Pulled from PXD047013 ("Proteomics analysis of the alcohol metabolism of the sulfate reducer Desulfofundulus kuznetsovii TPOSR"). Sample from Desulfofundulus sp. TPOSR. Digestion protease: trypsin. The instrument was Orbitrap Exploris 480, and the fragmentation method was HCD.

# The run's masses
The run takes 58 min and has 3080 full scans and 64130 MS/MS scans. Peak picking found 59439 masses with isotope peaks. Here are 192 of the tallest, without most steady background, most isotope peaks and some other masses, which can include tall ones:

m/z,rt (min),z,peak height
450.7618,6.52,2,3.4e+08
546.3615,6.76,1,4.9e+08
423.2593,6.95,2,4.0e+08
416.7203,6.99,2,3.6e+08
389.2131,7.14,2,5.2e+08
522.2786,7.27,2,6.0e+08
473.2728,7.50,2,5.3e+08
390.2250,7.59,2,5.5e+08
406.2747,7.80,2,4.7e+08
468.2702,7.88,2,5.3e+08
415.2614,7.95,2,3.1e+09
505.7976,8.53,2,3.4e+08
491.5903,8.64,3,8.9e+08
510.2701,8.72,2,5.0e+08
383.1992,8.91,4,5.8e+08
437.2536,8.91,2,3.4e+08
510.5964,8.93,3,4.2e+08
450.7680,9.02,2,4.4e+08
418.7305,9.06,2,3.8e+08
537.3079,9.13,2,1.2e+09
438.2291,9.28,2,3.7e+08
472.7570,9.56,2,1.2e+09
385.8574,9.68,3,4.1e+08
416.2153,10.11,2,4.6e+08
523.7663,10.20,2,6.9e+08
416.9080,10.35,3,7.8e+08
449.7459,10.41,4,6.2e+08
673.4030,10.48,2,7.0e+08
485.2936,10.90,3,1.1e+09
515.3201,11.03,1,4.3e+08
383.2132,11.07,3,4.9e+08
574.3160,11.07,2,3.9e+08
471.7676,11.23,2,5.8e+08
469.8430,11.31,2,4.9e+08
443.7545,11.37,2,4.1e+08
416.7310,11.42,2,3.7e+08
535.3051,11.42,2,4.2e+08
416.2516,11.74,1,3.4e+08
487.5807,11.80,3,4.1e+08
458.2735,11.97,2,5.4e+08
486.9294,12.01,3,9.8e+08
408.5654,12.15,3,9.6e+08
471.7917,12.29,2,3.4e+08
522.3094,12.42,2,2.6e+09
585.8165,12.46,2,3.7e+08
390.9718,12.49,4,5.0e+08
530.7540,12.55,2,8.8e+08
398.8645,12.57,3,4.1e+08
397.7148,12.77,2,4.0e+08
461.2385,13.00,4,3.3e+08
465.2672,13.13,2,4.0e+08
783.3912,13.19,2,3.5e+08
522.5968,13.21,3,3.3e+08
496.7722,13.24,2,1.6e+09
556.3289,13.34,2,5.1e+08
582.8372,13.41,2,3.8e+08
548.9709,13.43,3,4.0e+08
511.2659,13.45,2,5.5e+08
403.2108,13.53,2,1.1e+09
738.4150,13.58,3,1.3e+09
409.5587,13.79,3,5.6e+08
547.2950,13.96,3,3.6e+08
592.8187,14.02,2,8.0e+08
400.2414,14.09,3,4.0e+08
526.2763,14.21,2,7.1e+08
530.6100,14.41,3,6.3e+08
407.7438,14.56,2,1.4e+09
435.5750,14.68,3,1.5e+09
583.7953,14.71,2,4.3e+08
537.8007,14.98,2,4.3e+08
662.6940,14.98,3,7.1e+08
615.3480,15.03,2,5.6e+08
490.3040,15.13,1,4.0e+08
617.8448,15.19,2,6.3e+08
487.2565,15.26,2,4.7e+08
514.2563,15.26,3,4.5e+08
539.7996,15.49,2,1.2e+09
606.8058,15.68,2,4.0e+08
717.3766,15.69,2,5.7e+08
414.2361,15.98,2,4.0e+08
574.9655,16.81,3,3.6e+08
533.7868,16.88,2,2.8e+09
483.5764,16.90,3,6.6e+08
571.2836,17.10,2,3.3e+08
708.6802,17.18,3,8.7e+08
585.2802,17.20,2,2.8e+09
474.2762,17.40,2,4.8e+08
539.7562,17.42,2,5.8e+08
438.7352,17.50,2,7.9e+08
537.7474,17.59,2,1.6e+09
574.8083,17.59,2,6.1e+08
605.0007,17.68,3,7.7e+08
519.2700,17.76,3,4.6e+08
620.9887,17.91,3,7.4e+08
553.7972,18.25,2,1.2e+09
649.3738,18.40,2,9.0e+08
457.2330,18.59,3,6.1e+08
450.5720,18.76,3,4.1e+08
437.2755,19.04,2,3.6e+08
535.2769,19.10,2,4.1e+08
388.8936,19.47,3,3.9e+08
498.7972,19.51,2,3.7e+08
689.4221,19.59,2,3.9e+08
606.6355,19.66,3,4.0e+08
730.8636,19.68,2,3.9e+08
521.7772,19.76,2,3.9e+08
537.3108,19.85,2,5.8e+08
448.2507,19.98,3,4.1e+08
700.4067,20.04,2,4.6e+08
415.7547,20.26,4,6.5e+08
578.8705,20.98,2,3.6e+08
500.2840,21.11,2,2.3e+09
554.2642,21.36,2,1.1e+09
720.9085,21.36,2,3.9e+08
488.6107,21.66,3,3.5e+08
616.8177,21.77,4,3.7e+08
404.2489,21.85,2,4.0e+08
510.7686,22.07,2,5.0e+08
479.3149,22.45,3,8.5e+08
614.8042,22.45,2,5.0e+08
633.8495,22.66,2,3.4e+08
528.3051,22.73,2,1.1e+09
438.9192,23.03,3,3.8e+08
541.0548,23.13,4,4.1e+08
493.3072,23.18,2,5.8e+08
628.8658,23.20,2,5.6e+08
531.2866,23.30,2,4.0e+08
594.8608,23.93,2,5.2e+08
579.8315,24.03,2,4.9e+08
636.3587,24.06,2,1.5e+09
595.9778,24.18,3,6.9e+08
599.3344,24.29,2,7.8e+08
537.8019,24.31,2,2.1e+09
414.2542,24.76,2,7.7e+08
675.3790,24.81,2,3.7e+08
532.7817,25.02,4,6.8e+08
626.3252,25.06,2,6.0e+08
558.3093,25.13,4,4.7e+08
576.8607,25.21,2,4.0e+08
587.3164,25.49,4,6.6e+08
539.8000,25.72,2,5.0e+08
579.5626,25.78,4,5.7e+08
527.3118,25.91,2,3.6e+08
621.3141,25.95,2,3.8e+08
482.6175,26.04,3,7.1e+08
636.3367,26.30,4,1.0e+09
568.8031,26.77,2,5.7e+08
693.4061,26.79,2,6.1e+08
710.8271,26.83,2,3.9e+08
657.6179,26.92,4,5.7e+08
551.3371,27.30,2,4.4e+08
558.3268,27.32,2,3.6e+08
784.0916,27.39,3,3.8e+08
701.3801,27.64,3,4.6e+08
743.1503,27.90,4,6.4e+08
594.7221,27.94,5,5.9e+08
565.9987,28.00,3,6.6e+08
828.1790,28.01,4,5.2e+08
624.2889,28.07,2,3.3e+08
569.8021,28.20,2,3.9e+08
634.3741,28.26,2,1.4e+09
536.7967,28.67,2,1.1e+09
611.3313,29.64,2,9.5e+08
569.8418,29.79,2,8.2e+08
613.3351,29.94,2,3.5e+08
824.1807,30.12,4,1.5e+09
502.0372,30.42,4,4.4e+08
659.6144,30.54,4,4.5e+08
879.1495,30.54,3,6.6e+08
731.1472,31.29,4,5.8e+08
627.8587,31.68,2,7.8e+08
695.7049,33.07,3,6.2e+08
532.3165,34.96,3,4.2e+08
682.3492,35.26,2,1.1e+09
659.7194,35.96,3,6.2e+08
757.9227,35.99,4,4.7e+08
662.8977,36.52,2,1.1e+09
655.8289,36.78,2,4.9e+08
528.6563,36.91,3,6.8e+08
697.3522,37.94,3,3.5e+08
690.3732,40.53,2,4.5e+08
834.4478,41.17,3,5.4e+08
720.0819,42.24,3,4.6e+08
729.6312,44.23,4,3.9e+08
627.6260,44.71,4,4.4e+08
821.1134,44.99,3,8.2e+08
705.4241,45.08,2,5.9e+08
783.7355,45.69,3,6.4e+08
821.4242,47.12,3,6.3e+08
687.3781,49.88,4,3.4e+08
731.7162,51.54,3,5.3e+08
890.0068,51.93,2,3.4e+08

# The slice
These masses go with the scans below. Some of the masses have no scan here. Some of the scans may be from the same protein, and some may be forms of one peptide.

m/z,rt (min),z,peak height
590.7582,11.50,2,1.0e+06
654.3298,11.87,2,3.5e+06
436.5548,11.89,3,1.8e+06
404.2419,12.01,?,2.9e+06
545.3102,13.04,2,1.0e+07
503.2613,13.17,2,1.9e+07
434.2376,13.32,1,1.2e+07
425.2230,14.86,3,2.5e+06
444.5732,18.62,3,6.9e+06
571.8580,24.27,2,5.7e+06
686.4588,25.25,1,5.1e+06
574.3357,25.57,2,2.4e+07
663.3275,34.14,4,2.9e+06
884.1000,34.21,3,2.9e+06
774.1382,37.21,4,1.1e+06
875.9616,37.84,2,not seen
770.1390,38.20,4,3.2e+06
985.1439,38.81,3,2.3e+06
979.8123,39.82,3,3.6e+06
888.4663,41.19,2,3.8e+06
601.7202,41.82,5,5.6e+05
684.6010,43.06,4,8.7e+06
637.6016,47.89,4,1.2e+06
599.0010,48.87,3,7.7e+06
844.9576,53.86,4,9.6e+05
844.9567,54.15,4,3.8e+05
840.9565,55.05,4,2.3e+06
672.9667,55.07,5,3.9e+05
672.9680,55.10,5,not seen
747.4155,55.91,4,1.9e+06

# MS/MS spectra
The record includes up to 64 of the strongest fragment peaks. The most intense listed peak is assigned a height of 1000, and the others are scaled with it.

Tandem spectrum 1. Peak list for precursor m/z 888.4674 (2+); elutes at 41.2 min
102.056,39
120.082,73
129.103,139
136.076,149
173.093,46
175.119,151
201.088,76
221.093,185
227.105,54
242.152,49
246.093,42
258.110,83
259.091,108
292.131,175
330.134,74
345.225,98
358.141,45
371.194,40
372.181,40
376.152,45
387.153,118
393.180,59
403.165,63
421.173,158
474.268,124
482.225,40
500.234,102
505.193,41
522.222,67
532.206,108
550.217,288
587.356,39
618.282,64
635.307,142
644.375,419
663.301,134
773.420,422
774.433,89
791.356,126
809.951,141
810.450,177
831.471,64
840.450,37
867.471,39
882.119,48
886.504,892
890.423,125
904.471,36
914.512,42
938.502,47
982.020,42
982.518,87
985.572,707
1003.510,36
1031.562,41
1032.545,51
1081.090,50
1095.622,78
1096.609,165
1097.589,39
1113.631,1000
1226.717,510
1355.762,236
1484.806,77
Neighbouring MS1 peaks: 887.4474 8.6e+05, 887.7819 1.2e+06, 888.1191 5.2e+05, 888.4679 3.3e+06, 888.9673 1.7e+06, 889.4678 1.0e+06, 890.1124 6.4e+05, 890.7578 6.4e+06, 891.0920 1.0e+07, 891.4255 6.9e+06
Fragment assignments:
175.12 → y1
345.23 → y3
474.27 → y4
587.36 → y5
644.38 → y6
773.42 → y7
886.50 → y8
985.57 → y9
1113.63 → y10
1226.72 → y11
1355.76 → y12
1484.81 → y13
221.09 → b2
292.13 → b3
421.17 → b4
550.22 → b5
663.30 → b6
791.36 → b7
890.42 → b8
1003.51 → b9
1095.62 → y10-H2O
1096.61 → y10-NH3
403.17 → b4-H2O
532.21 → b5-H2O
393.18 → a4
522.22 → a5
635.31 → a6
173.09 → AE-CO internal
201.09 → AE internal
242.15 → IQ internal
258.11 → GAE internal
259.09 → EE internal
330.13 → AEE internal
371.19 → EIQ internal
372.18 → EEI internal
387.15 → GAEE internal
500.23 → EEIQ internal
102.06 → immonium E
136.08 → immonium Y
Proposed peptides:
- YGAEEIQVLEGLEAVR (confidence 0.99)
Protein: DNA gyrase subunit B (gyrB, A0A1M6D121, Desulfofundulus thermosubterraneus)

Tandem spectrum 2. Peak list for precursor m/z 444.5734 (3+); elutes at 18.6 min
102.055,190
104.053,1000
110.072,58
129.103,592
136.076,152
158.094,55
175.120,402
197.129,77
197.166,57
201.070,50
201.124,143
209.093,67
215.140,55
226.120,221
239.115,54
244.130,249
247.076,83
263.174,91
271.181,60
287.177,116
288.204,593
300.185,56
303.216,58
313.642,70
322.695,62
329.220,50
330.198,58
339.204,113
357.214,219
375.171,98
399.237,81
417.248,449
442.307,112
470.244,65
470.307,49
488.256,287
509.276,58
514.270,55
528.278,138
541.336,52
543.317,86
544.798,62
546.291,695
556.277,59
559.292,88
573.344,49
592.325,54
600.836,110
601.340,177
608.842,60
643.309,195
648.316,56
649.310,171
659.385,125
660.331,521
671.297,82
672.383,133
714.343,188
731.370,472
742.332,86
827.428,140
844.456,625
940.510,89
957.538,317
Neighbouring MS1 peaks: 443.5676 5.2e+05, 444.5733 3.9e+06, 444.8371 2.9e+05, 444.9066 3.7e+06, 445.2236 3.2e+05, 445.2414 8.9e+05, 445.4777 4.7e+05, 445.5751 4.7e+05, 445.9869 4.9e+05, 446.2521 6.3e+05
Fragment assignments:
175.12 → y1
288.20 → y2
417.25 → y3
546.29 → y4
660.33 → y5
731.37 → y6
844.46 → y7
957.54 → y8
543.32 → y9^2
600.84 → y10^2
247.08 → b2
375.17 → b3
488.26 → b4
601.34 → b5
672.38 → b6
158.09 → y1-NH3
271.18 → y2-NH3
399.24 → y3-H2O
528.28 → y4-H2O
643.31 → y5-NH3
714.34 → y6-NH3
827.43 → y7-NH3
940.51 → y8-NH3
592.33 → y10-NH3^2
470.24 → b4-H2O
573.34 → a5
244.13 → DK internal
357.21 → DKI internal
102.06 → immonium E
104.05 → immonium M
Proposed peptides:
- MDKILANEEIR (confidence 0.99)
Protein: DNA gyrase subunit B (gyrB, A0A1M6D121, Desulfofundulus thermosubterraneus)

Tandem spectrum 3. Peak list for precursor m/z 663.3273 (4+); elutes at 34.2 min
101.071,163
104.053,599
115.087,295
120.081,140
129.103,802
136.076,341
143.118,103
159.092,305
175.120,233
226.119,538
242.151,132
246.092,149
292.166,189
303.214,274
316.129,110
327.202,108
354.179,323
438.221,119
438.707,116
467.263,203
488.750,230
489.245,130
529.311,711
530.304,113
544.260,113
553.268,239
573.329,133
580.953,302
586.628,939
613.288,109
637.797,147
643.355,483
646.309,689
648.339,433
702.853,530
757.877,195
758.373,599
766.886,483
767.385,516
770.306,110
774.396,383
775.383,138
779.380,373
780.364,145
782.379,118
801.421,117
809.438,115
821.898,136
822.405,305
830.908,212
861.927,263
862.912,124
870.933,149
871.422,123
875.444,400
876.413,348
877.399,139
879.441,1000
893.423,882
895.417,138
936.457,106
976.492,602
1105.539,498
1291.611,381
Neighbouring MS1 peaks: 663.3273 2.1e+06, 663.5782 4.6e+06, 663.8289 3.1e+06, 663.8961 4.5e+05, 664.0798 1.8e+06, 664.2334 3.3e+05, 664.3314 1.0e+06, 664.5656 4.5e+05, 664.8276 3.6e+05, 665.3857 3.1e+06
Fragment assignments:
175.12 → y1
303.21 → y2
529.31 → y4
643.36 → y5
774.40 → y6
875.44 → y7
438.22 → y7^2
976.49 → y8
488.75 → y8^2
1105.54 → y9
553.27 → y9^2
1291.61 → y10
646.31 → y10^2
702.85 → y11^2
766.89 → y12^2
830.91 → y13^2
879.44 → y14^2
586.63 → y14^3
936.46 → y15^2
292.17 → b2
648.34 → b6
779.38 → b7
893.42 → b8
544.26 → y9-H2O^2
637.80 → y10-NH3^2
757.88 → y12-H2O^2
758.37 → y12-NH3^2
821.90 → y13-H2O^2
822.41 → y13-NH3^2
870.93 → y14-NH3^2
438.71 → b8-NH3^2
226.12 → PQ internal
242.15 → QL internal
246.09 → MN internal
316.13 → WE internal
354.18 → PQQ internal
467.26 → PQQL internal
101.07 → immonium Q
104.05 → immonium M
136.08 → immonium Y
159.09 → immonium W
767.39 → y12^2 isotope
Proposed peptides:
- YKGLGEMNPQQLWETTMNPEKR (confidence 0.99)
Protein: DNA gyrase subunit B (gyrB, A0A1M6D121, Desulfofundulus thermosubterraneus)

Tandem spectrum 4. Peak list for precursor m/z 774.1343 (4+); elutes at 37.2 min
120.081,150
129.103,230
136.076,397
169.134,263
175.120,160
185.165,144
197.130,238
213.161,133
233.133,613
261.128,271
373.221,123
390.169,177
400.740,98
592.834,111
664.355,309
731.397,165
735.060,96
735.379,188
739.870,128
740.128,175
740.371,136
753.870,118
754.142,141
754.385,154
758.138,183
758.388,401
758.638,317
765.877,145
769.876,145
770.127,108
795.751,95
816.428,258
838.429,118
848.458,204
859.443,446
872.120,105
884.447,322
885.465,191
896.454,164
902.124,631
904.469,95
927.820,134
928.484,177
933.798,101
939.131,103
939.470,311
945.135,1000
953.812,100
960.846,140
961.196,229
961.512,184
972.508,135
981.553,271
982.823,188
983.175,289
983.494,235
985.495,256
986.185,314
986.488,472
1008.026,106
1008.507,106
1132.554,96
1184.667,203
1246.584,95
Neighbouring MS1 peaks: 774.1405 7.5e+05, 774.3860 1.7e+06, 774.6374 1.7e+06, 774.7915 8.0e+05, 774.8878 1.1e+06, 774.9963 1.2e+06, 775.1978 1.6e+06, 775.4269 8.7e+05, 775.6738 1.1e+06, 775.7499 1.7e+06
Fragment assignments:
175.12 → y1
400.74 → y7^2
816.43 → y21^3
859.44 → y22^3
902.12 → y23^3
945.14 → y24^3
982.82 → y25^3
261.13 → b2
390.17 → b3
197.13 → b2-CH4SO
233.13 → a2
758.14 → precursor-CH4SO^4
769.88 → precursor-NH3^4
136.08 → immonium Y
758.39 → precursor-CH4SO^4 isotope
758.64 → precursor-CH4SO^4 2nd isotope
770.13 → precursor-NH3^4 isotope
Proposed peptides:
- M[Oxidation]LEQEMNNRYGAEEIQVLEGLEAVRR (confidence 0.90)
Protein: DNA gyrase subunit B (gyrB, A0A1M6D121, Desulfofundulus thermosubterraneus)

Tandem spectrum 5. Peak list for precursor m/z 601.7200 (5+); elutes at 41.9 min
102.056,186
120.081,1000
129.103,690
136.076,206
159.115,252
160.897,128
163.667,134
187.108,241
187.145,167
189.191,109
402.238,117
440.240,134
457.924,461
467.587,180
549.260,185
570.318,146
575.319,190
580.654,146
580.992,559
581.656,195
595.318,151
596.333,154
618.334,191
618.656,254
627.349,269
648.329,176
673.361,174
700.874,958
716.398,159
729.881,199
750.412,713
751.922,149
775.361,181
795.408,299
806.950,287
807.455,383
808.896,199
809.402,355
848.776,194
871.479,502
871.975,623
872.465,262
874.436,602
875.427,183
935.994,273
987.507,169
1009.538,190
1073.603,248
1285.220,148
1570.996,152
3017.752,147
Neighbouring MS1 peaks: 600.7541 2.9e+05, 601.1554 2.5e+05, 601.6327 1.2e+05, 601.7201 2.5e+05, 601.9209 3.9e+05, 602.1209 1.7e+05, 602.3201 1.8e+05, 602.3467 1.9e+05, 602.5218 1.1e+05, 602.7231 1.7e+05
Fragment assignments:
570.32 → y9^2
627.35 → y10^2
700.87 → y11^2
467.59 → y11^3
750.41 → y12^2
806.95 → y13^2
871.48 → y14^2
935.99 → y15^2
1009.54 → y16^2
673.36 → y16^3
187.11 → b2
874.44 → b8
987.51 → b9
618.33 → y10-H2O^2
159.12 → a2
102.06 → immonium E
120.08 → immonium F
807.46 → y13^2 isotope
871.98 → y14^2 isotope
Proposed peptides:
- VSFKPDAEIFEELVFNHETLSQRLR (confidence 0.90)
Protein: DNA gyrase subunit B (gyrB, A0A1M6D121, Desulfofundulus thermosubterraneus)

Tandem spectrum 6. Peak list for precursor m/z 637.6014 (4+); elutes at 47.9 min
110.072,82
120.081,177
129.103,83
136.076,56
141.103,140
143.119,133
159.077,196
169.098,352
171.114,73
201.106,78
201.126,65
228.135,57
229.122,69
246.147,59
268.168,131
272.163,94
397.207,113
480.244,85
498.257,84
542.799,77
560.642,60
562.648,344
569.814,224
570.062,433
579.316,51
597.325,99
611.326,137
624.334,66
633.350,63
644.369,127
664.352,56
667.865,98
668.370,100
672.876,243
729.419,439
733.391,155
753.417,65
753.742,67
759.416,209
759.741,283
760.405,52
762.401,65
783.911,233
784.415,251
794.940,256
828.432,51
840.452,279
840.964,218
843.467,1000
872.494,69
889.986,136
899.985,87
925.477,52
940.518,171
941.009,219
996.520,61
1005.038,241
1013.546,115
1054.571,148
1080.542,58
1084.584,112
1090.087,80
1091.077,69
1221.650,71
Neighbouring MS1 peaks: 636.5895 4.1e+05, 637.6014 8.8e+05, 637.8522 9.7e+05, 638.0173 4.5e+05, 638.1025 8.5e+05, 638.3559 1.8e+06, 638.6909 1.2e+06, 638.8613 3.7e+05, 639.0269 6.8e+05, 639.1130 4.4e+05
Fragment assignments:
624.33 → y6
1013.55 → y10
1084.58 → y11
542.80 → y11^2
1221.65 → y12
611.33 → y12^2
667.87 → y13^2
733.39 → y14^2
783.91 → y15^2
840.45 → y16^2
560.64 → y16^3
889.99 → y17^2
940.52 → y18^2
1005.04 → y19^2
1054.57 → y20^2
1090.09 → y21^2
759.42 → y22^3
569.81 → y22^4
159.08 → b2
272.16 → b3
668.37 → b7
129.10 → y1-H2O
996.52 → y10-NH3
633.35 → precursor-NH3^4
268.17 → GLP internal
397.21 → PAVE internal
498.26 → PAVET internal
597.33 → PAVETV internal
110.07 → immonium H
120.08 → immonium F
136.08 → immonium Y
570.06 → y22^4 isotope
784.42 → y15^2 isotope
Proposed peptides:
- TGLPAVETVLTMLHAGGKFGGTVYK (confidence 0.99)
Protein: DNA gyrase subunit B (gyrB, A0A1M6D121, Desulfofundulus thermosubterraneus)

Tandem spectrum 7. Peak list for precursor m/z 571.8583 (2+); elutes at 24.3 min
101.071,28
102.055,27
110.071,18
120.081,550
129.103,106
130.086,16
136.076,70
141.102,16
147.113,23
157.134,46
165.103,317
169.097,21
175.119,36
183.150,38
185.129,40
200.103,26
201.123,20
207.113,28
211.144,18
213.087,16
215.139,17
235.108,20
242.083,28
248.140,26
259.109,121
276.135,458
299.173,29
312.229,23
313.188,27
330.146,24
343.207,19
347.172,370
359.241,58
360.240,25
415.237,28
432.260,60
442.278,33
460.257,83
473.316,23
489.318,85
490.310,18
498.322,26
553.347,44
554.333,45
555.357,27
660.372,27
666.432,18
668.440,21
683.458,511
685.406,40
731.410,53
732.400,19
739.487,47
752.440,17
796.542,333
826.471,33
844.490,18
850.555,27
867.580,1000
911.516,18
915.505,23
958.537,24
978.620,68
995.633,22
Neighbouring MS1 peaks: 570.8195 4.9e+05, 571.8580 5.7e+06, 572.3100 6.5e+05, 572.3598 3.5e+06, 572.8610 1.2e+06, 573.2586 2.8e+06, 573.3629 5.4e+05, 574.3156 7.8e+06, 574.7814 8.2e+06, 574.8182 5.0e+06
Fragment assignments:
147.11 → y1
360.24 → y3
473.32 → y4
683.46 → y6
796.54 → y7
867.58 → y8
995.63 → y9
498.32 → y9^2
276.14 → b2
347.17 → b3
460.26 → b4
129.10 → y1-H2O
130.09 → y1-NH3
343.21 → y3-NH3
553.35 → y5-NH3
666.43 → y6-NH3
850.56 → y8-NH3
978.62 → y9-NH3
259.11 → b2-NH3
330.15 → b3-NH3
248.14 → a2
432.26 → a4
157.13 → AI-CO internal
183.15 → LP-CO internal
185.13 → AI internal
200.10 → QA internal
211.14 → LP internal
313.19 → QAI internal
101.07 → immonium Q
120.08 → immonium F
Proposed peptides:
- FQAILPLRGK (confidence 0.99)
Protein: DNA gyrase subunit B (gyrB, A0A1M6D121, Desulfofundulus thermosubterraneus)

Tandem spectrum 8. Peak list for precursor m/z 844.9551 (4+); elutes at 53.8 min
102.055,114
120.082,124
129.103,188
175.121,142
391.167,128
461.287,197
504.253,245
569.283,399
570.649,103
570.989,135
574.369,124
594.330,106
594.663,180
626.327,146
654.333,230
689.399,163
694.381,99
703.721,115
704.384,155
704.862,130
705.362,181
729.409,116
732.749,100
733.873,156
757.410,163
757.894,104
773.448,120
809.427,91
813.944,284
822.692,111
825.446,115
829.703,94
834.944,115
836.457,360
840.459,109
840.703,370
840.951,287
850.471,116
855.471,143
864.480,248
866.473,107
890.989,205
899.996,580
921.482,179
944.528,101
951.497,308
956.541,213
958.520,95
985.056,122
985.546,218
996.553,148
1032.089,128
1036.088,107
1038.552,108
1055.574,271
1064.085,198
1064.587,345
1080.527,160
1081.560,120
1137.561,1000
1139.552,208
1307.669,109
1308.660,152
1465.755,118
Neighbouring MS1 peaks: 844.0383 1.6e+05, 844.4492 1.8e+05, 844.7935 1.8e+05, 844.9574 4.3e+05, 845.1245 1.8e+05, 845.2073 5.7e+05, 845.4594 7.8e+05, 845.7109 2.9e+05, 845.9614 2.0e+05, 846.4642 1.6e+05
Fragment assignments:
175.12 → y1
461.29 → y4
574.37 → y5
689.40 → y6
836.46 → y7
951.50 → y8
1080.53 → y9
1137.56 → y10
569.28 → y10^2
1307.67 → y12
654.33 → y12^2
704.86 → y13^2
1465.76 → y14
825.45 → y16^2
958.52 → y27^3
391.17 → b3
504.25 → b4
757.41 → b13^2
813.94 → b14^2
864.48 → b15^2
900.00 → b16^2
956.54 → b17^2
985.06 → b18^2
1064.09 → b20^2
855.47 → b15-H2O^2
890.99 → b16-H2O^2
1055.57 → b20-NH3^2
840.46 → precursor-H2O^4
840.70 → precursor-NH3^4
102.06 → immonium E
120.08 → immonium F
705.36 → y13^2 isotope
840.95 → precursor-NH3^4 isotope
1064.59 → b20^2 isotope
Proposed peptides:
- M[Oxidation]DKILANEEIRALITALGTGIGEDFDLSKAR (confidence 0.99)
Protein: DNA gyrase subunit B (gyrB, A0A1M6D121, Desulfofundulus thermosubterraneus)

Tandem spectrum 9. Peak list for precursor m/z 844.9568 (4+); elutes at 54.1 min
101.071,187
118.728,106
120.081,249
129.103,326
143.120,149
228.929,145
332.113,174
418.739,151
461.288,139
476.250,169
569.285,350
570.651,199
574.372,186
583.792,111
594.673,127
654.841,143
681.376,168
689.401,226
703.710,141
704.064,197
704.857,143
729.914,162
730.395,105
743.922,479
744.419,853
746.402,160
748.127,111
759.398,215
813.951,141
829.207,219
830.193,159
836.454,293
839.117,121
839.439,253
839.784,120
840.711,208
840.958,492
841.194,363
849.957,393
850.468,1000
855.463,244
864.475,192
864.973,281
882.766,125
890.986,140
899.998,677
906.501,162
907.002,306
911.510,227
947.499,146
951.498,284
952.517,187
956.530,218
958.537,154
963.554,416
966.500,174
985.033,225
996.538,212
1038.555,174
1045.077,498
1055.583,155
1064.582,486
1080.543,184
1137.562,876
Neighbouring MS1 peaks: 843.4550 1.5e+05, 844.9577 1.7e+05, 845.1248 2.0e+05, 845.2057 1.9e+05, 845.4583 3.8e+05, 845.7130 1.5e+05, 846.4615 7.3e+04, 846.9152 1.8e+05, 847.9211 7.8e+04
The same precursor as scan 8 and at about the same time. Shared peaks include scan 8's y6, y7, y8, y9, y10, y10^2, y13^2 and y27^3.
Fragment assignments:
461.29 → y4
574.37 → y5
689.40 → y6
836.45 → y7
418.74 → y7^2
951.50 → y8
476.25 → y8^2
1080.54 → y9
1137.56 → y10
569.29 → y10^2
704.86 → y13^2
958.54 → y27^3
813.95 → b14^2
864.48 → b15^2
900.00 → b16^2
956.53 → b17^2
985.03 → b18^2
855.46 → b15-H2O^2
890.99 → b16-H2O^2
1055.58 → b20-NH3^2
840.71 → precursor-NH3^4
120.08 → immonium F
840.96 → precursor-NH3^4 isotope
864.97 → b15^2 isotope
Proposed peptides:
- M[Oxidation]DKILANEEIRALITALGTGIGEDFDLSKAR (confidence 0.90)
Protein: DNA gyrase subunit B (gyrB, A0A1M6D121, Desulfofundulus thermosubterraneus)

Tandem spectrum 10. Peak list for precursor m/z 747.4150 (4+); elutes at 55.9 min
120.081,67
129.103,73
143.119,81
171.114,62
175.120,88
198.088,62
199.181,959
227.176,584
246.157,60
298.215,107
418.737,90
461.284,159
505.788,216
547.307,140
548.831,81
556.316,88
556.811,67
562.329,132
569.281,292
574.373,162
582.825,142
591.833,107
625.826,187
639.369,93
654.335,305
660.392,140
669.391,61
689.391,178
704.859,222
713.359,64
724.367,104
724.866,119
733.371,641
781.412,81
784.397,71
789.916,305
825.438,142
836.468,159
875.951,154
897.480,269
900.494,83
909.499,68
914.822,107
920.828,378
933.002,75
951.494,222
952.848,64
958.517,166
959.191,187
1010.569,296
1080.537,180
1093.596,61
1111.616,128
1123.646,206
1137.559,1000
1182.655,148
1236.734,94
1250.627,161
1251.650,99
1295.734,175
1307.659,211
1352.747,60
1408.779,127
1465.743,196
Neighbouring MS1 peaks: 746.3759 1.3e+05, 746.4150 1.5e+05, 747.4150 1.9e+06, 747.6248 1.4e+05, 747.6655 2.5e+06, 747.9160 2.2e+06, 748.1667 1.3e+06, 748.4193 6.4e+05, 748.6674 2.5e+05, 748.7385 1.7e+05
Against scan 8, the neutral mass is about 390.16 Da lighter. Shared peaks include that scan's y10, y10^2, y12, y12^2, y13^2, y14, y16^2 and y27^3. Moved by the same mass, divided by the ion's charge: scan 8's b13^2 to 562.33 (b10^2 here), b15^2 to 669.39 (b12^2 here).
Fragment assignments:
175.12 → y1
246.16 → y2
461.28 → y4
574.37 → y5
689.39 → y6
836.47 → y7
418.74 → y7^2
951.49 → y8
1080.54 → y9
1137.56 → y10
569.28 → y10^2
625.83 → y11^2
1307.66 → y12
654.34 → y12^2
704.86 → y13^2
1465.74 → y14
733.37 → y14^2
789.92 → y15^2
825.44 → y16^2
875.95 → y17^2
920.83 → y26^3
958.52 → y27^3
227.18 → b2
298.22 → b3
1010.57 → b9
505.79 → b9^2
1123.65 → b10
562.33 → b10^2
1236.73 → b11
669.39 → b12^2
724.37 → y14-H2O^2
724.87 → y14-NH3^2
1093.60 → y21-H2O^2
660.39 → b12-H2O^2
199.18 → a2
143.12 → LG-CO internal
171.11 → LG internal
120.08 → immonium F
Proposed peptides:
- ILANEEIRALITALGTGIGEDFDLSKAR (confidence 0.99)
Protein: DNA gyrase subunit B (gyrB, A0A1M6D121, Desulfofundulus thermosubterraneus)

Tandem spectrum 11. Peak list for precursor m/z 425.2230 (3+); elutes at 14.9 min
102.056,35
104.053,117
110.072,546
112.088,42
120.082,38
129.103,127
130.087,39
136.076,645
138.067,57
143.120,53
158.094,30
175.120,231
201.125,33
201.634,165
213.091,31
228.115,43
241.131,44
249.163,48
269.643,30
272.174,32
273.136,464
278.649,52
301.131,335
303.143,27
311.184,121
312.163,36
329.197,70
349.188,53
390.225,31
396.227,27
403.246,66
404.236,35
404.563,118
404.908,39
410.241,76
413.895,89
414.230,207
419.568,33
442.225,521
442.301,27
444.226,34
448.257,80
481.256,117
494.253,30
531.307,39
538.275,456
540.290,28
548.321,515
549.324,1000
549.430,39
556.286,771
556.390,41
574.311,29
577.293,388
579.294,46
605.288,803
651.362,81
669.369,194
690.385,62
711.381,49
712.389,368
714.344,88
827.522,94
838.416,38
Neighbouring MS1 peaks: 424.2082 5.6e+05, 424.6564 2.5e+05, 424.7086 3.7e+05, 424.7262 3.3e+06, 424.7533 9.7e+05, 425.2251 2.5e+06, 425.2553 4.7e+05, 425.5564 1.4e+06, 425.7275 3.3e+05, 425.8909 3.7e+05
Fragment assignments:
175.12 → y1
272.17 → y2
329.20 → y3
556.29 → y6
278.65 → y6^2
669.37 → y7
311.18 → b3
442.23 → b4
605.29 → b5
158.09 → y1-NH3
481.26 → y5-H2O
241.13 → y5-H2O^2
538.28 → y6-H2O
269.64 → y6-H2O^2
651.36 → y7-H2O
414.23 → a4
577.29 → a5
104.05 → immonium M
112.09 → immonium R-NH3
136.08 → immonium Y
Proposed peptides:
- RPGMYIGST[Dehydrated]GPR (confidence 0.50)
- RPGMYIGS[Dehydrated]TGPR (confidence 0.40)
Same sequence; the site is what is uncertain.
Protein: DNA gyrase subunit B (gyrB, A0A1M6D121, Desulfofundulus thermosubterraneus)

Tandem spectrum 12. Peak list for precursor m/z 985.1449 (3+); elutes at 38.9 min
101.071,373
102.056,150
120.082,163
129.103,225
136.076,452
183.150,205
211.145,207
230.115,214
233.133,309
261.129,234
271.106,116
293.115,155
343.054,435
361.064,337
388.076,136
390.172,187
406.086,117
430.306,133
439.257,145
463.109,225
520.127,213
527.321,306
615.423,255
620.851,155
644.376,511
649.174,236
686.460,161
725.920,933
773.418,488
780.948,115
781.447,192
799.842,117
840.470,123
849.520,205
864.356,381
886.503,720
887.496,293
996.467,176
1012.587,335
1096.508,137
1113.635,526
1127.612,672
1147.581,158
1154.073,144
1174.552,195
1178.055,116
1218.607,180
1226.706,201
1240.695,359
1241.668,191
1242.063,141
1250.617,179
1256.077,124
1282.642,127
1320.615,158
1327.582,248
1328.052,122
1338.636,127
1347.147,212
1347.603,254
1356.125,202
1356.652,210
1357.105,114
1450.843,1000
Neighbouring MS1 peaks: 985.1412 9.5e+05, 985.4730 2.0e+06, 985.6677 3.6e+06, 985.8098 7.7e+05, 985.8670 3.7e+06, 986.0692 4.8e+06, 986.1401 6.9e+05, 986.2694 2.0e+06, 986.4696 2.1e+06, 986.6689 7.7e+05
Against scan 1, this peptide measures about 1177.49 Da heavier. Shared peaks include that scan's y6, y7, y8, y10 and y11.
Fragment assignments:
644.38 → y6
773.42 → y7
886.50 → y8
1113.64 → y10
1226.71 → y11
1154.07 → y20^2
1218.61 → y21^2
1282.64 → y22^2
1347.15 → y23^2
261.13 → b2
390.17 → b3
799.84 → b13^2
864.36 → b14^2
1338.64 → y23-NH3^2
233.13 → a2
101.07 → immonium Q
102.06 → immonium E
136.08 → immonium Y
Proposed peptides:
- M[Oxidation]LEQEM[Oxidation]NNRYGAEEIQVLEGLEAVR (confidence 0.90)
Protein: DNA gyrase subunit B (gyrB, A0A1M6D121, Desulfofundulus thermosubterraneus)

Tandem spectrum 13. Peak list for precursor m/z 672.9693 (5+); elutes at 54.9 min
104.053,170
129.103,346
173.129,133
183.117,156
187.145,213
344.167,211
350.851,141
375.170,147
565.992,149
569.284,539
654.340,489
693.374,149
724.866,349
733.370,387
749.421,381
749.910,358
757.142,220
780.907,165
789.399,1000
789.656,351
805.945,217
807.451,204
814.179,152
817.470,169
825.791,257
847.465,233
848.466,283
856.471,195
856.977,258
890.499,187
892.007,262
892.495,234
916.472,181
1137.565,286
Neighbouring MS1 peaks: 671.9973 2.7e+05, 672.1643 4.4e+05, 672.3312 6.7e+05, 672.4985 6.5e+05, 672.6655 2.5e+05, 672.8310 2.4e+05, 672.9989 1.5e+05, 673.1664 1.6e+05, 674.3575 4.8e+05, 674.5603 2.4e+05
Against scan 8, this peptide measures about 15.98 Da lighter. Shared peaks include that scan's y10, y10^2 and y12^2. Shifted by that mass, divided by the ion's charge: scan 8's b13^2 to 749.42, b14^2 to 805.95, b15^2 to 856.47, b16^2 to 892.01.
Fragment assignments:
1137.57 → y10
569.28 → y10^2
654.34 → y12^2
733.37 → y14^2
375.17 → b3
749.42 → b13^2
805.95 → b14^2
856.47 → b15^2
892.01 → b16^2
724.87 → y14-NH3^2
780.91 → y15-H2O^2
847.47 → b15-H2O^2
104.05 → immonium M
856.98 → b15^2 isotope
Proposed peptides:
- MDKILANEEIRALITALGTGIGEDFDLSKAR (confidence 0.90)
Protein: DNA gyrase subunit B (gyrB, A0A1M6D121, Desulfofundulus thermosubterraneus)

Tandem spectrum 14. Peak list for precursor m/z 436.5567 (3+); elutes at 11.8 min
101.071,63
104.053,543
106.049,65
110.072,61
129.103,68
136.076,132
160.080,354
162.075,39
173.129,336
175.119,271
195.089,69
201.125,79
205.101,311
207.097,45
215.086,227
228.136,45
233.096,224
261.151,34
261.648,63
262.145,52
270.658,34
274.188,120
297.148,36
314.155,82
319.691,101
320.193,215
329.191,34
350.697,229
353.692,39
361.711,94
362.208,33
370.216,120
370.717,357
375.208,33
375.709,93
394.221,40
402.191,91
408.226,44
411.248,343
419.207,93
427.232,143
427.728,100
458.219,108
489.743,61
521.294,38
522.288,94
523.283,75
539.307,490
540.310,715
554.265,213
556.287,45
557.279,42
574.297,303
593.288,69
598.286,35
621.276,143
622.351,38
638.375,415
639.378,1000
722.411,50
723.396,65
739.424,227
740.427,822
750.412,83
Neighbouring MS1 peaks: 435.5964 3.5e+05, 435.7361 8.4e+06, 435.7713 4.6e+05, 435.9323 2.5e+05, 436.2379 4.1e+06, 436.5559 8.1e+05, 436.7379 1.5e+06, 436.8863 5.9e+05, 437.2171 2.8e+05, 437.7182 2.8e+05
Fragment assignments:
175.12 → y1
329.19 → y3
574.30 → y6
458.22 → b4
556.29 → y6-H2O
394.22 → b4-CH4SO
104.05 → immonium M
136.08 → immonium Y
Proposed peptides:
- RPGM[Oxidation]YIGSTGPR (confidence 0.90)
Protein: DNA gyrase subunit B (gyrB, A0A1M6D121, Desulfofundulus thermosubterraneus)

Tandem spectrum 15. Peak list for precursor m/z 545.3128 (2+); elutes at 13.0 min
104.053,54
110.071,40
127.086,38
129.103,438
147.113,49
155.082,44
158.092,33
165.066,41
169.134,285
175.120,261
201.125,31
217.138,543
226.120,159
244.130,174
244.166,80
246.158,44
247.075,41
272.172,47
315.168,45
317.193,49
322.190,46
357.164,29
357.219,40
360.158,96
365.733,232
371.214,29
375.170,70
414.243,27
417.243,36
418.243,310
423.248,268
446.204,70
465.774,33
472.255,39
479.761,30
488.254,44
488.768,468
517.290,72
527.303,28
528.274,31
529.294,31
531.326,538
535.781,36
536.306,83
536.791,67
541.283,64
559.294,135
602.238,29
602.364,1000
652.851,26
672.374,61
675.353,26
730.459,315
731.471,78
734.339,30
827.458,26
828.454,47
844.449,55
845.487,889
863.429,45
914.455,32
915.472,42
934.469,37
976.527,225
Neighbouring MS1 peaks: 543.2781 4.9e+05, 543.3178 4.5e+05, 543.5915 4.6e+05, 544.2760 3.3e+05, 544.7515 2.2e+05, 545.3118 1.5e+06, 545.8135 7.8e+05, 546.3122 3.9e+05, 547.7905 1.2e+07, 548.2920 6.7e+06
Fragment assignments:
175.12 → y1
246.16 → y2
317.19 → y3
418.24 → y4
531.33 → y5
602.36 → y6
730.46 → y7
365.73 → y7^2
845.49 → y8
423.25 → y8^2
976.53 → y9
488.77 → y9^2
360.16 → b3
488.25 → b4
559.29 → b5
672.37 → b6
158.09 → y1-NH3
357.22 → y7-NH3^2
828.45 → y8-NH3
414.24 → y8-H2O^2
479.76 → y9-H2O^2
541.28 → b5-H2O
217.14 → a2
536.31 → precursor-H2O^2
536.79 → precursor-NH3^2
244.13 → DK internal
247.08 → MD internal
315.17 → DKA internal
375.17 → MDK internal
104.05 → immonium M
Proposed peptides:
- IMDKAITAAR (confidence 0.99)
Protein: a variant or close relative of DNA gyrase subunit B (gyrB, A0A1M6D121, Desulfofundulus thermosubterraneus)

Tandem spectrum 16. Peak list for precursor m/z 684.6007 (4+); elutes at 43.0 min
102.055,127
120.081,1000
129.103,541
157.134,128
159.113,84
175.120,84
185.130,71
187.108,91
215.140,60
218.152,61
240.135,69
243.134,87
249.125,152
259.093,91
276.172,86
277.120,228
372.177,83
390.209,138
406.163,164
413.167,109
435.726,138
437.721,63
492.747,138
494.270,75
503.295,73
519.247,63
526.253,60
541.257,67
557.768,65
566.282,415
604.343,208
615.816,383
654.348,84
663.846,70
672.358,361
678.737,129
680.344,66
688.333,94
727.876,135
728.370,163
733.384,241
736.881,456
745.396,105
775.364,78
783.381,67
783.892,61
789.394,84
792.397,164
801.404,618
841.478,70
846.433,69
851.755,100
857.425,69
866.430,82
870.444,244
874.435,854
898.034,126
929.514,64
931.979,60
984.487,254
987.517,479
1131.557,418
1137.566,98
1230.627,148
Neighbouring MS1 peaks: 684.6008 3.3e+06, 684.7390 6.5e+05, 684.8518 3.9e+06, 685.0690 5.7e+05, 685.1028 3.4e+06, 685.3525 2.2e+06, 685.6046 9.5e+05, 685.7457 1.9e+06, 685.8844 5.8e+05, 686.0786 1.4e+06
Against scan 5, this peptide measures about 269.19 Da lighter. Shared peaks include scan 5's b2, b8 and b9. Moved by the same mass, divided by the ion's charge: scan 5's y9^2 to 435.73 (y7^2 here), y10^2 to 492.75 (y8^2 here), y11^2 to 566.28 (y9^2 here), y12^2 to 615.82 (y10^2 here), y13^2 to 672.36 (y11^2 here).
Fragment assignments:
175.12 → y1
390.21 → y3
503.30 → y4
604.34 → y5
733.38 → y6
870.44 → y7
435.73 → y7^2
984.49 → y8
492.75 → y8^2
1131.56 → y9
566.28 → y9^2
1230.63 → y10
615.82 → y10^2
672.36 → y11^2
736.88 → y12^2
801.40 → y13^2
1137.57 → y19^2
187.11 → b2
745.40 → b7
874.44 → b8
437.72 → b8^2
987.52 → b9
557.77 → y9-NH3^2
663.85 → y11-NH3^2
727.88 → y12-H2O^2
792.40 → y13-H2O^2
866.43 → y14-NH3^2
728.37 → b7-NH3
159.11 → a2
846.43 → a8
680.34 → precursor-NH3^4
215.14 → TL internal
243.13 → EI internal
249.13 → FE-CO internal
259.09 → EE internal
276.17 → FK internal
277.12 → FE internal
372.18 → EEL internal
406.16 → FEE internal
413.17 → PDAE internal
519.25 → EIFE internal
526.25 → PDAEI internal
102.06 → immonium E
120.08 → immonium F
Proposed peptides:
- VSFKPDAEIFEELVFNHETLSQR (confidence 0.99)
Protein: DNA gyrase subunit B (gyrB, A0A1M6D121, Desulfofundulus thermosubterraneus)

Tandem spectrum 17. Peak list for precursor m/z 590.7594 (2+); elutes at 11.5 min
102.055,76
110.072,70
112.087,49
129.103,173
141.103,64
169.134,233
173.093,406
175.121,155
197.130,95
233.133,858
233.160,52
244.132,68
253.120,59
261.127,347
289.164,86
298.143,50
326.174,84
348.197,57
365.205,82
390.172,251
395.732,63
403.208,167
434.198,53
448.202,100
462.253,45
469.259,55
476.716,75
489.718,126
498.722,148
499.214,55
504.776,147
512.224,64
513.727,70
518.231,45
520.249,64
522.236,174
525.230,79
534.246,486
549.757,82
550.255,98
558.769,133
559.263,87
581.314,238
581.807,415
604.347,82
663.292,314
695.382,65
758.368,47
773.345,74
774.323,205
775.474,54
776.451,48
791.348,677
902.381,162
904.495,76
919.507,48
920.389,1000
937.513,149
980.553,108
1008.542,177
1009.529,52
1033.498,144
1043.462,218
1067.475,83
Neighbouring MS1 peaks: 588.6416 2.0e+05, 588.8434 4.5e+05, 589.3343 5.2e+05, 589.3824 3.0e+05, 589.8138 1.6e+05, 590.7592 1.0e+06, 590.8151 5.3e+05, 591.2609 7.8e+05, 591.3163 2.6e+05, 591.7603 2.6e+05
Compared with scan 4, this peptide measures about 1913.00 Da lighter. The peaks in common include that scan's b2, b3 and y1.
Fragment assignments:
175.12 → y1
289.16 → y2
403.21 → y3
534.25 → y4
663.29 → y5
791.35 → y6
920.39 → y7
261.13 → b2
390.17 → b3
518.23 → b4
773.35 → y6-H2O
774.32 → y6-NH3
902.38 → y7-H2O
197.13 → b2-CH4SO
326.17 → b3-CH4SO
233.13 → a2
102.06 → immonium E
112.09 → immonium R-NH3
Proposed peptides:
- M[Oxidation]LEQEMNNR (confidence 0.99)
Protein: DNA gyrase subunit B (gyrB, A0A1M6D121, Desulfofundulus thermosubterraneus)

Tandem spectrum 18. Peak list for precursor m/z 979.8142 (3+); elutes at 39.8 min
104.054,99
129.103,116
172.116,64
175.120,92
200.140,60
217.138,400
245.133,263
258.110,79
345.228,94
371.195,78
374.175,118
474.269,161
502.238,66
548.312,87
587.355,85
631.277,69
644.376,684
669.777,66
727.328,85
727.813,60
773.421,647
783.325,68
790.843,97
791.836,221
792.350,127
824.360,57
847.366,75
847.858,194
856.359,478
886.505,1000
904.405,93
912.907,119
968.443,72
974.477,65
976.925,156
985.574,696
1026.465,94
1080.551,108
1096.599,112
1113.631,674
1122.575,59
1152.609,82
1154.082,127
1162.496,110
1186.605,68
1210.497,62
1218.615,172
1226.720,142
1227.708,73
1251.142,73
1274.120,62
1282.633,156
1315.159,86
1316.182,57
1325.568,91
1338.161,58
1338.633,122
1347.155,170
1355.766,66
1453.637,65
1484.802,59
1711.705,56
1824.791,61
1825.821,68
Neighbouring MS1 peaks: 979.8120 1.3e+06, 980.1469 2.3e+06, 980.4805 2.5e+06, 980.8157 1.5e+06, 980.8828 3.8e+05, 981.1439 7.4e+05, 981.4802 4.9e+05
Relative to scan 12, this peptide measures about 15.99 Da lighter. The peaks in common include scan 12's y7, y8, y10, y11, y20^2, y21^2, y22^2 and y23^2. Moved by the same mass, divided by the ion's charge: that scan's b2 to 245.13, b3 to 374.18, b13^2 to 791.84, b14^2 to 856.36.
Fragment assignments:
175.12 → y1
345.23 → y3
474.27 → y4
587.36 → y5
644.38 → y6
773.42 → y7
886.51 → y8
985.57 → y9
1113.63 → y10
1226.72 → y11
1355.77 → y12
1484.80 → y13
1080.55 → y19^2
1154.08 → y20^2
1218.62 → y21^2
1282.63 → y22^2
1347.16 → y23^2
245.13 → b2
374.18 → b3
502.24 → b4
631.28 → b5
1162.50 → b9
1325.57 → b10
1453.64 → b12
727.33 → b12^2
791.84 → b13^2
1711.71 → b14
856.36 → b14^2
1824.79 → b15
912.91 → b15^2
976.93 → b16^2
1026.47 → b17^2
1096.60 → y10-NH3
548.31 → y10-H2O^2
1186.61 → y21-CH4SO^2
1274.12 → y22-NH3^2
1315.16 → y23-CH4SO^2
1338.16 → y23-H2O^2
1338.63 → y23-NH3^2
783.33 → b13-NH3^2
847.37 → b14-H2O^2
847.86 → b14-NH3^2
904.41 → b15-NH3^2
217.14 → a2
258.11 → EQ internal
371.20 → LEQ internal
104.05 → immonium M
Proposed peptides:
- MLEQEM[Oxidation]NNRYGAEEIQVLEGLEAVR (confidence 0.99)
Protein: DNA gyrase subunit B (gyrB, A0A1M6D121, Desulfofundulus thermosubterraneus)

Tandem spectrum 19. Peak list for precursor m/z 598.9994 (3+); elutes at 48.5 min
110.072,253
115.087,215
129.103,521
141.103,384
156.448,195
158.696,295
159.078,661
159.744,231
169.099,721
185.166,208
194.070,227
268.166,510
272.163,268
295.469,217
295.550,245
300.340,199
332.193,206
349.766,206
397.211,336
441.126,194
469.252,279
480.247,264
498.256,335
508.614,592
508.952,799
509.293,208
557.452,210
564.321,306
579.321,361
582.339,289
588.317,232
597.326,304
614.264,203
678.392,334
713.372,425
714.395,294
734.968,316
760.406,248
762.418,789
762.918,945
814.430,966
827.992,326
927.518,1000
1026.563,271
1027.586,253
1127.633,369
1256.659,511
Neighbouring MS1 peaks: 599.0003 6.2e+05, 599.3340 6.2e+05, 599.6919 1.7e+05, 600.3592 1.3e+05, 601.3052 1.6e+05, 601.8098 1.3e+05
Against scan 6, the neutral mass is about 752.40 Da lighter. Recurring here: scan 6's b2 and b3. Shifted by that mass, divided by the ion's charge: scan 6's y11 to 332.19 (y4 here), y12 to 469.25 (y5 here), y18^2 to 564.32 (y11^2 here), y22^3 to 508.61 (y15^3 here).
Fragment assignments:
332.19 → y4
469.25 → y5
582.34 → y6
713.37 → y7
814.43 → y8
927.52 → y9
1026.56 → y10
1127.63 → y11
564.32 → y11^2
1256.66 → y12
762.42 → y15^2
508.61 → y15^3
159.08 → b2
272.16 → b3
129.10 → y1-H2O
268.17 → GLP internal
397.21 → PAVE internal
498.26 → PAVET internal
597.33 → PAVETV internal
110.07 → immonium H
508.95 → y15^3 isotope
762.92 → y15^2 isotope
Proposed peptides:
- TGLPAVETVLTMLHAGGK (confidence 0.99)
Protein: DNA gyrase subunit B (gyrB, A0A1M6D121, Desulfofundulus thermosubterraneus)

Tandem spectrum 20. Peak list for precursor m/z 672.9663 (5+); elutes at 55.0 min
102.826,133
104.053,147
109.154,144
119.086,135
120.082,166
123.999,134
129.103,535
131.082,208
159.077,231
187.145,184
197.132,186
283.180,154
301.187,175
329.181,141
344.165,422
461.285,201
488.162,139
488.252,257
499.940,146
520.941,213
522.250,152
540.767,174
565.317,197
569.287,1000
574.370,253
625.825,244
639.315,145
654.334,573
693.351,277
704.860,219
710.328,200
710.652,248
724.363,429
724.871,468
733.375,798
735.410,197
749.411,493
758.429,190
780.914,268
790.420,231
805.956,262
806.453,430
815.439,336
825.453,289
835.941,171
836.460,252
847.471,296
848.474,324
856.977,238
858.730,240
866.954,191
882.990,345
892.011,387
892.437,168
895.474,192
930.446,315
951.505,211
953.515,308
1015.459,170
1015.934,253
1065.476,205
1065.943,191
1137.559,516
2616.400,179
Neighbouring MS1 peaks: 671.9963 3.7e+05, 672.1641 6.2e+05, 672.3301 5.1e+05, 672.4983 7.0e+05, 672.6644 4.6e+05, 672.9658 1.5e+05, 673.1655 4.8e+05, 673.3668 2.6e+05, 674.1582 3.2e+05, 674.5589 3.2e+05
Same precursor as scan 13 and at about the same time. The peaks in common include scan 13's b13^2, b14^2, y10, y10^2, y12^2 and y14^2.
Fragment assignments:
461.29 → y4
574.37 → y5
836.46 → y7
951.51 → y8
540.77 → y9^2
1137.56 → y10
569.29 → y10^2
625.83 → y11^2
654.33 → y12^2
704.86 → y13^2
733.38 → y14^2
735.41 → y21^3
488.25 → b4
749.41 → b13^2
499.94 → b13^3
805.96 → b14^2
724.36 → y14-H2O^2
780.91 → y15-H2O^2
866.95 → y17-H2O^2
847.47 → b15-H2O^2
882.99 → b16-H2O^2
131.08 → GT-CO internal
159.08 → GT internal
329.18 → LGTG internal
104.05 → immonium M
120.08 → immonium F
724.87 → y14-H2O^2 isotope
806.45 → b14^2 isotope
Proposed peptides:
- MDKILANEEIRALITALGTGIGEDFDLSKAR (confidence 0.90)
Protein: DNA gyrase subunit B (gyrB, A0A1M6D121, Desulfofundulus thermosubterraneus)

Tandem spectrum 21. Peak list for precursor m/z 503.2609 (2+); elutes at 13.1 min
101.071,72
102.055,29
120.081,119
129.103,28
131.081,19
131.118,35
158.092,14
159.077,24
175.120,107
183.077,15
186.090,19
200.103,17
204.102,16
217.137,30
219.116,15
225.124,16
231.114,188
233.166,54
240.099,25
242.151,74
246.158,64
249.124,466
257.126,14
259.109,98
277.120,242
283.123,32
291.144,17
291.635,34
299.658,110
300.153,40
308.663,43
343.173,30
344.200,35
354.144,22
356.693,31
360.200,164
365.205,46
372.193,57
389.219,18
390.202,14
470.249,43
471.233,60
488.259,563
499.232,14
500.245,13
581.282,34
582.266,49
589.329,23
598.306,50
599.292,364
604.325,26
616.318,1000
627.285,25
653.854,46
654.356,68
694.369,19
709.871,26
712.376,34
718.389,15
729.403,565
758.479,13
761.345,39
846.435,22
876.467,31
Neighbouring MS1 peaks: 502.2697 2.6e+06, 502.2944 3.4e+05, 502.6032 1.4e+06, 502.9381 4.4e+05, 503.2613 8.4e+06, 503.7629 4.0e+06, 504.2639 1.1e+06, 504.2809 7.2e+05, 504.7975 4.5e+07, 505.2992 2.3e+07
Fragment assignments:
175.12 → y1
246.16 → y2
360.20 → y3
488.26 → y4
616.32 → y5
308.66 → y5^2
729.40 → y6
365.21 → y6^2
876.47 → y7
277.12 → b2
390.20 → b3
158.09 → y1-NH3
343.17 → y3-NH3
470.25 → y4-H2O
471.23 → y4-NH3
599.29 → y5-NH3
300.15 → y5-NH3^2
712.38 → y6-NH3
356.69 → y6-NH3^2
259.11 → b2-H2O
372.19 → b3-H2O
102.06 → a1
249.12 → a2
242.15 → IQ internal
257.13 → QQ internal
389.22 → FIQ internal
101.07 → immonium Q
120.08 → immonium F
Proposed peptides:
- EFIQQNAR (confidence 0.99)
Protein: DNA gyrase subunit B (gyrB, A0A1M6D121, Desulfofundulus thermosubterraneus)

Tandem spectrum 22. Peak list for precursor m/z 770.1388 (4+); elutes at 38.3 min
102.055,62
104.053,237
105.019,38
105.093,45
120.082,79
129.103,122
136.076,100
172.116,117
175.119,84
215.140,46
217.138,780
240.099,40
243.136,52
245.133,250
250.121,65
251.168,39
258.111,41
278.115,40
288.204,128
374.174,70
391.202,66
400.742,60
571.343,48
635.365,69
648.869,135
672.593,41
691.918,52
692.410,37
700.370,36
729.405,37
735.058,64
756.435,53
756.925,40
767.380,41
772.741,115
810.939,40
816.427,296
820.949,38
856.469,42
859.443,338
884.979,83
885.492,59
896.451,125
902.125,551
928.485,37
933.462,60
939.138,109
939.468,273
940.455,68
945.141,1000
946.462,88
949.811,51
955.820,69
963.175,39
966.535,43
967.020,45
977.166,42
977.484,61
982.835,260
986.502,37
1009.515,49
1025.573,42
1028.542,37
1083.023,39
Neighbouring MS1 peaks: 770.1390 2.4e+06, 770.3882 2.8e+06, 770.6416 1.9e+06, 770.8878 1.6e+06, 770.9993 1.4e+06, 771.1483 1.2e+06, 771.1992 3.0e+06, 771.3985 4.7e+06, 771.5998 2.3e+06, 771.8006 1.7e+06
Relative to scan 4, this peptide measures about 15.98 Da lighter. Shared peaks include scan 4's y1, y7^2, y21^3, y22^3, y23^3, y24^3 and y25^3.
Fragment assignments:
175.12 → y1
251.17 → y4^2
400.74 → y7^2
571.34 → y10^2
635.37 → y11^2
691.92 → y12^2
756.44 → y13^2
820.95 → y14^2
856.47 → y15^2
884.98 → y16^2
772.74 → y20^3
816.43 → y21^3
859.44 → y22^3
902.13 → y23^3
945.14 → y24^3
982.84 → y25^3
245.13 → b2
374.17 → b3
1025.57 → y9-NH3
217.14 → a2
215.14 → LE-CO internal
240.10 → EQ-H2O internal
243.14 → LE internal
258.11 → EQ internal
102.06 → immonium E
104.05 → immonium M
136.08 → immonium Y
Proposed peptides:
- MLEQEMNNRYGAEEIQVLEGLEAVRR (confidence 0.99)
Protein: DNA gyrase subunit B (gyrB, A0A1M6D121, Desulfofundulus thermosubterraneus)

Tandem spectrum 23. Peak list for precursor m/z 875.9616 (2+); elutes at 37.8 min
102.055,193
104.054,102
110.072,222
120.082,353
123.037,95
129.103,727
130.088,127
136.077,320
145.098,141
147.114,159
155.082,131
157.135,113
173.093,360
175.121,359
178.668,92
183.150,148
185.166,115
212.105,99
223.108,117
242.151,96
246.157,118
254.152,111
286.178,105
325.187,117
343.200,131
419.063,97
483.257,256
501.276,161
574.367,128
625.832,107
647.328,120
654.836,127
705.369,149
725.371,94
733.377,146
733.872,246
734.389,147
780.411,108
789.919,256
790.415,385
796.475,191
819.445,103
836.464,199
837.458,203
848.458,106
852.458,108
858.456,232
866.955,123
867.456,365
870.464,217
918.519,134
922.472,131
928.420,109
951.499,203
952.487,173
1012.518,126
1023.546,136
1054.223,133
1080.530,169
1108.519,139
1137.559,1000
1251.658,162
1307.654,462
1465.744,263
Fragment assignments:
175.12 → y1
246.16 → y2
574.37 → y5
836.46 → y7
951.50 → y8
1080.53 → y9
1137.56 → y10
625.83 → y11^2
1307.65 → y12
1465.74 → y14
733.38 → y14^2
789.92 → y15^2
173.09 → b2
286.18 → b3
343.20 → b4
501.28 → b6
819.45 → y7-NH3
155.08 → b2-H2O
325.19 → b4-H2O
483.26 → b6-H2O
145.10 → a2
866.96 → precursor-H2O^2
867.46 → precursor-NH3^2
242.15 → ALG internal
102.06 → immonium E
120.08 → immonium F
733.87 → y14^2 isotope
790.42 → y15^2 isotope
Proposed peptides:
- TALGTGIGEDFDISKAR (confidence 0.45)
- TALGTGIGEDFDLSKAR (confidence 0.45)
I/L variants: identical fragment masses.
Protein: DNA gyrase subunit B (gyrB, A0A1M6D121, Desulfofundulus thermosubterraneus)

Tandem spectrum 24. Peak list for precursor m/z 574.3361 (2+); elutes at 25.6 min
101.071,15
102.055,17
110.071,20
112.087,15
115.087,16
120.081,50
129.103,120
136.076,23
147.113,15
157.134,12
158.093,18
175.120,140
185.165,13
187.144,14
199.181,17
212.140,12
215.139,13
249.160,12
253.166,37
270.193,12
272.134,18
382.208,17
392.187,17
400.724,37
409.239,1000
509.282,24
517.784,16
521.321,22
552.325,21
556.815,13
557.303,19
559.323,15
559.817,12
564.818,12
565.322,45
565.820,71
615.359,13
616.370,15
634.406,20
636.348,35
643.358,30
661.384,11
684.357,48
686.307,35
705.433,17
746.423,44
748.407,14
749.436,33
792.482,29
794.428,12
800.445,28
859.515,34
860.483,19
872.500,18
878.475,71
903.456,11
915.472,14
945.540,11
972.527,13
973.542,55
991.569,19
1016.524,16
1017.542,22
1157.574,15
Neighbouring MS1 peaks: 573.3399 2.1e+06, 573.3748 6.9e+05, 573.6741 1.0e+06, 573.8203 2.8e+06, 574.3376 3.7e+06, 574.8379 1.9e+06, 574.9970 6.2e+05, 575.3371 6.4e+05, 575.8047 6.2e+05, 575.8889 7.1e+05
Fragment assignments:
175.12 → y1
636.35 → y5
749.44 → y6
878.48 → y7
270.19 → b2
746.42 → b6
859.52 → b7
973.54 → b8
158.09 → y1-NH3
272.13 → y2-NH3
1017.54 → y8-NH3
509.28 → y8-NH3^2
253.17 → b2-NH3
382.21 → b3-NH3
565.82 → precursor-NH3^2
102.06 → immonium E
112.09 → immonium R-NH3
120.08 → immonium F
Proposed peptides:
- LRELSFLNR (confidence 0.99)
Protein: DNA gyrase subunit B (gyrB, A0A1M6D121, Desulfofundulus thermosubterraneus)

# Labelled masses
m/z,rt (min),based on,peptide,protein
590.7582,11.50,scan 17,M[Oxidation]LEQEMNNR,gyrB
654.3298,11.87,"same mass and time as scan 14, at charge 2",RPGM[Oxidation]YIGSTGPR,gyrB
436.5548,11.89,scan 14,RPGM[Oxidation]YIGSTGPR,gyrB
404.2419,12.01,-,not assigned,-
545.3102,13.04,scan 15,IMDKAITAAR,a variant or close relative of gyrB
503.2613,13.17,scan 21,EFIQQNAR,gyrB
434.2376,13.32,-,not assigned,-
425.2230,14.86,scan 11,RPGMYIGST[Dehydrated]GPR (site uncertain),gyrB
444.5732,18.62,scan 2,MDKILANEEIR,gyrB
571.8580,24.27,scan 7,FQAILPLRGK,gyrB
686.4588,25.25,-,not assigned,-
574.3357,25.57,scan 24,LRELSFLNR,gyrB
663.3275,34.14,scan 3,YKGLGEMNPQQLWETTMNPEKR,gyrB
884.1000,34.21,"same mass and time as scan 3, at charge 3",YKGLGEMNPQQLWETTMNPEKR,gyrB
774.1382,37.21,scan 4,M[Oxidation]LEQEMNNRYGAEEIQVLEGLEAVRR,gyrB
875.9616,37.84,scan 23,TALGTGIGEDFDISKAR (I or L uncertain),gyrB
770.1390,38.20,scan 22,MLEQEMNNRYGAEEIQVLEGLEAVRR,gyrB
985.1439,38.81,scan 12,M[Oxidation]LEQEM[Oxidation]NNRYGAEEIQVLEGLEAVR,gyrB
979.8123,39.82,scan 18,MLEQEM[Oxidation]NNRYGAEEIQVLEGLEAVR,gyrB
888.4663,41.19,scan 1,YGAEEIQVLEGLEAVR,gyrB
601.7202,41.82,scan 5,VSFKPDAEIFEELVFNHETLSQRLR,gyrB
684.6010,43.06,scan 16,VSFKPDAEIFEELVFNHETLSQR,gyrB
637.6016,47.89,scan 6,TGLPAVETVLTMLHAGGKFGGTVYK,gyrB
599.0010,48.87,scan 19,TGLPAVETVLTMLHAGGK,gyrB
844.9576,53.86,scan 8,M[Oxidation]DKILANEEIRALITALGTGIGEDFDLSKAR,gyrB
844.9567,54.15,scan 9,M[Oxidation]DKILANEEIRALITALGTGIGEDFDLSKAR,gyrB
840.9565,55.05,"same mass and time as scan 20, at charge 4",MDKILANEEIRALITALGTGIGEDFDLSKAR,gyrB
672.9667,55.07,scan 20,MDKILANEEIRALITALGTGIGEDFDLSKAR,gyrB
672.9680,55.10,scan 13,MDKILANEEIRALITALGTGIGEDFDLSKAR,gyrB
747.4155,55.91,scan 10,ILANEEIRALITALGTGIGEDFDLSKAR,gyrB

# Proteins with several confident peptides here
- Scans 1, 2, 3, 4, 5, 6, 7, 8, 9, 10, 11, 12, 13, 14, 15, 16, 17, 18, 19, 20, 21, 22, 23 and 24: 18 peptides of DNA gyrase subunit B (gyrB, A0A1M6D121, Desulfofundulus thermosubterraneus) or of its close relatives.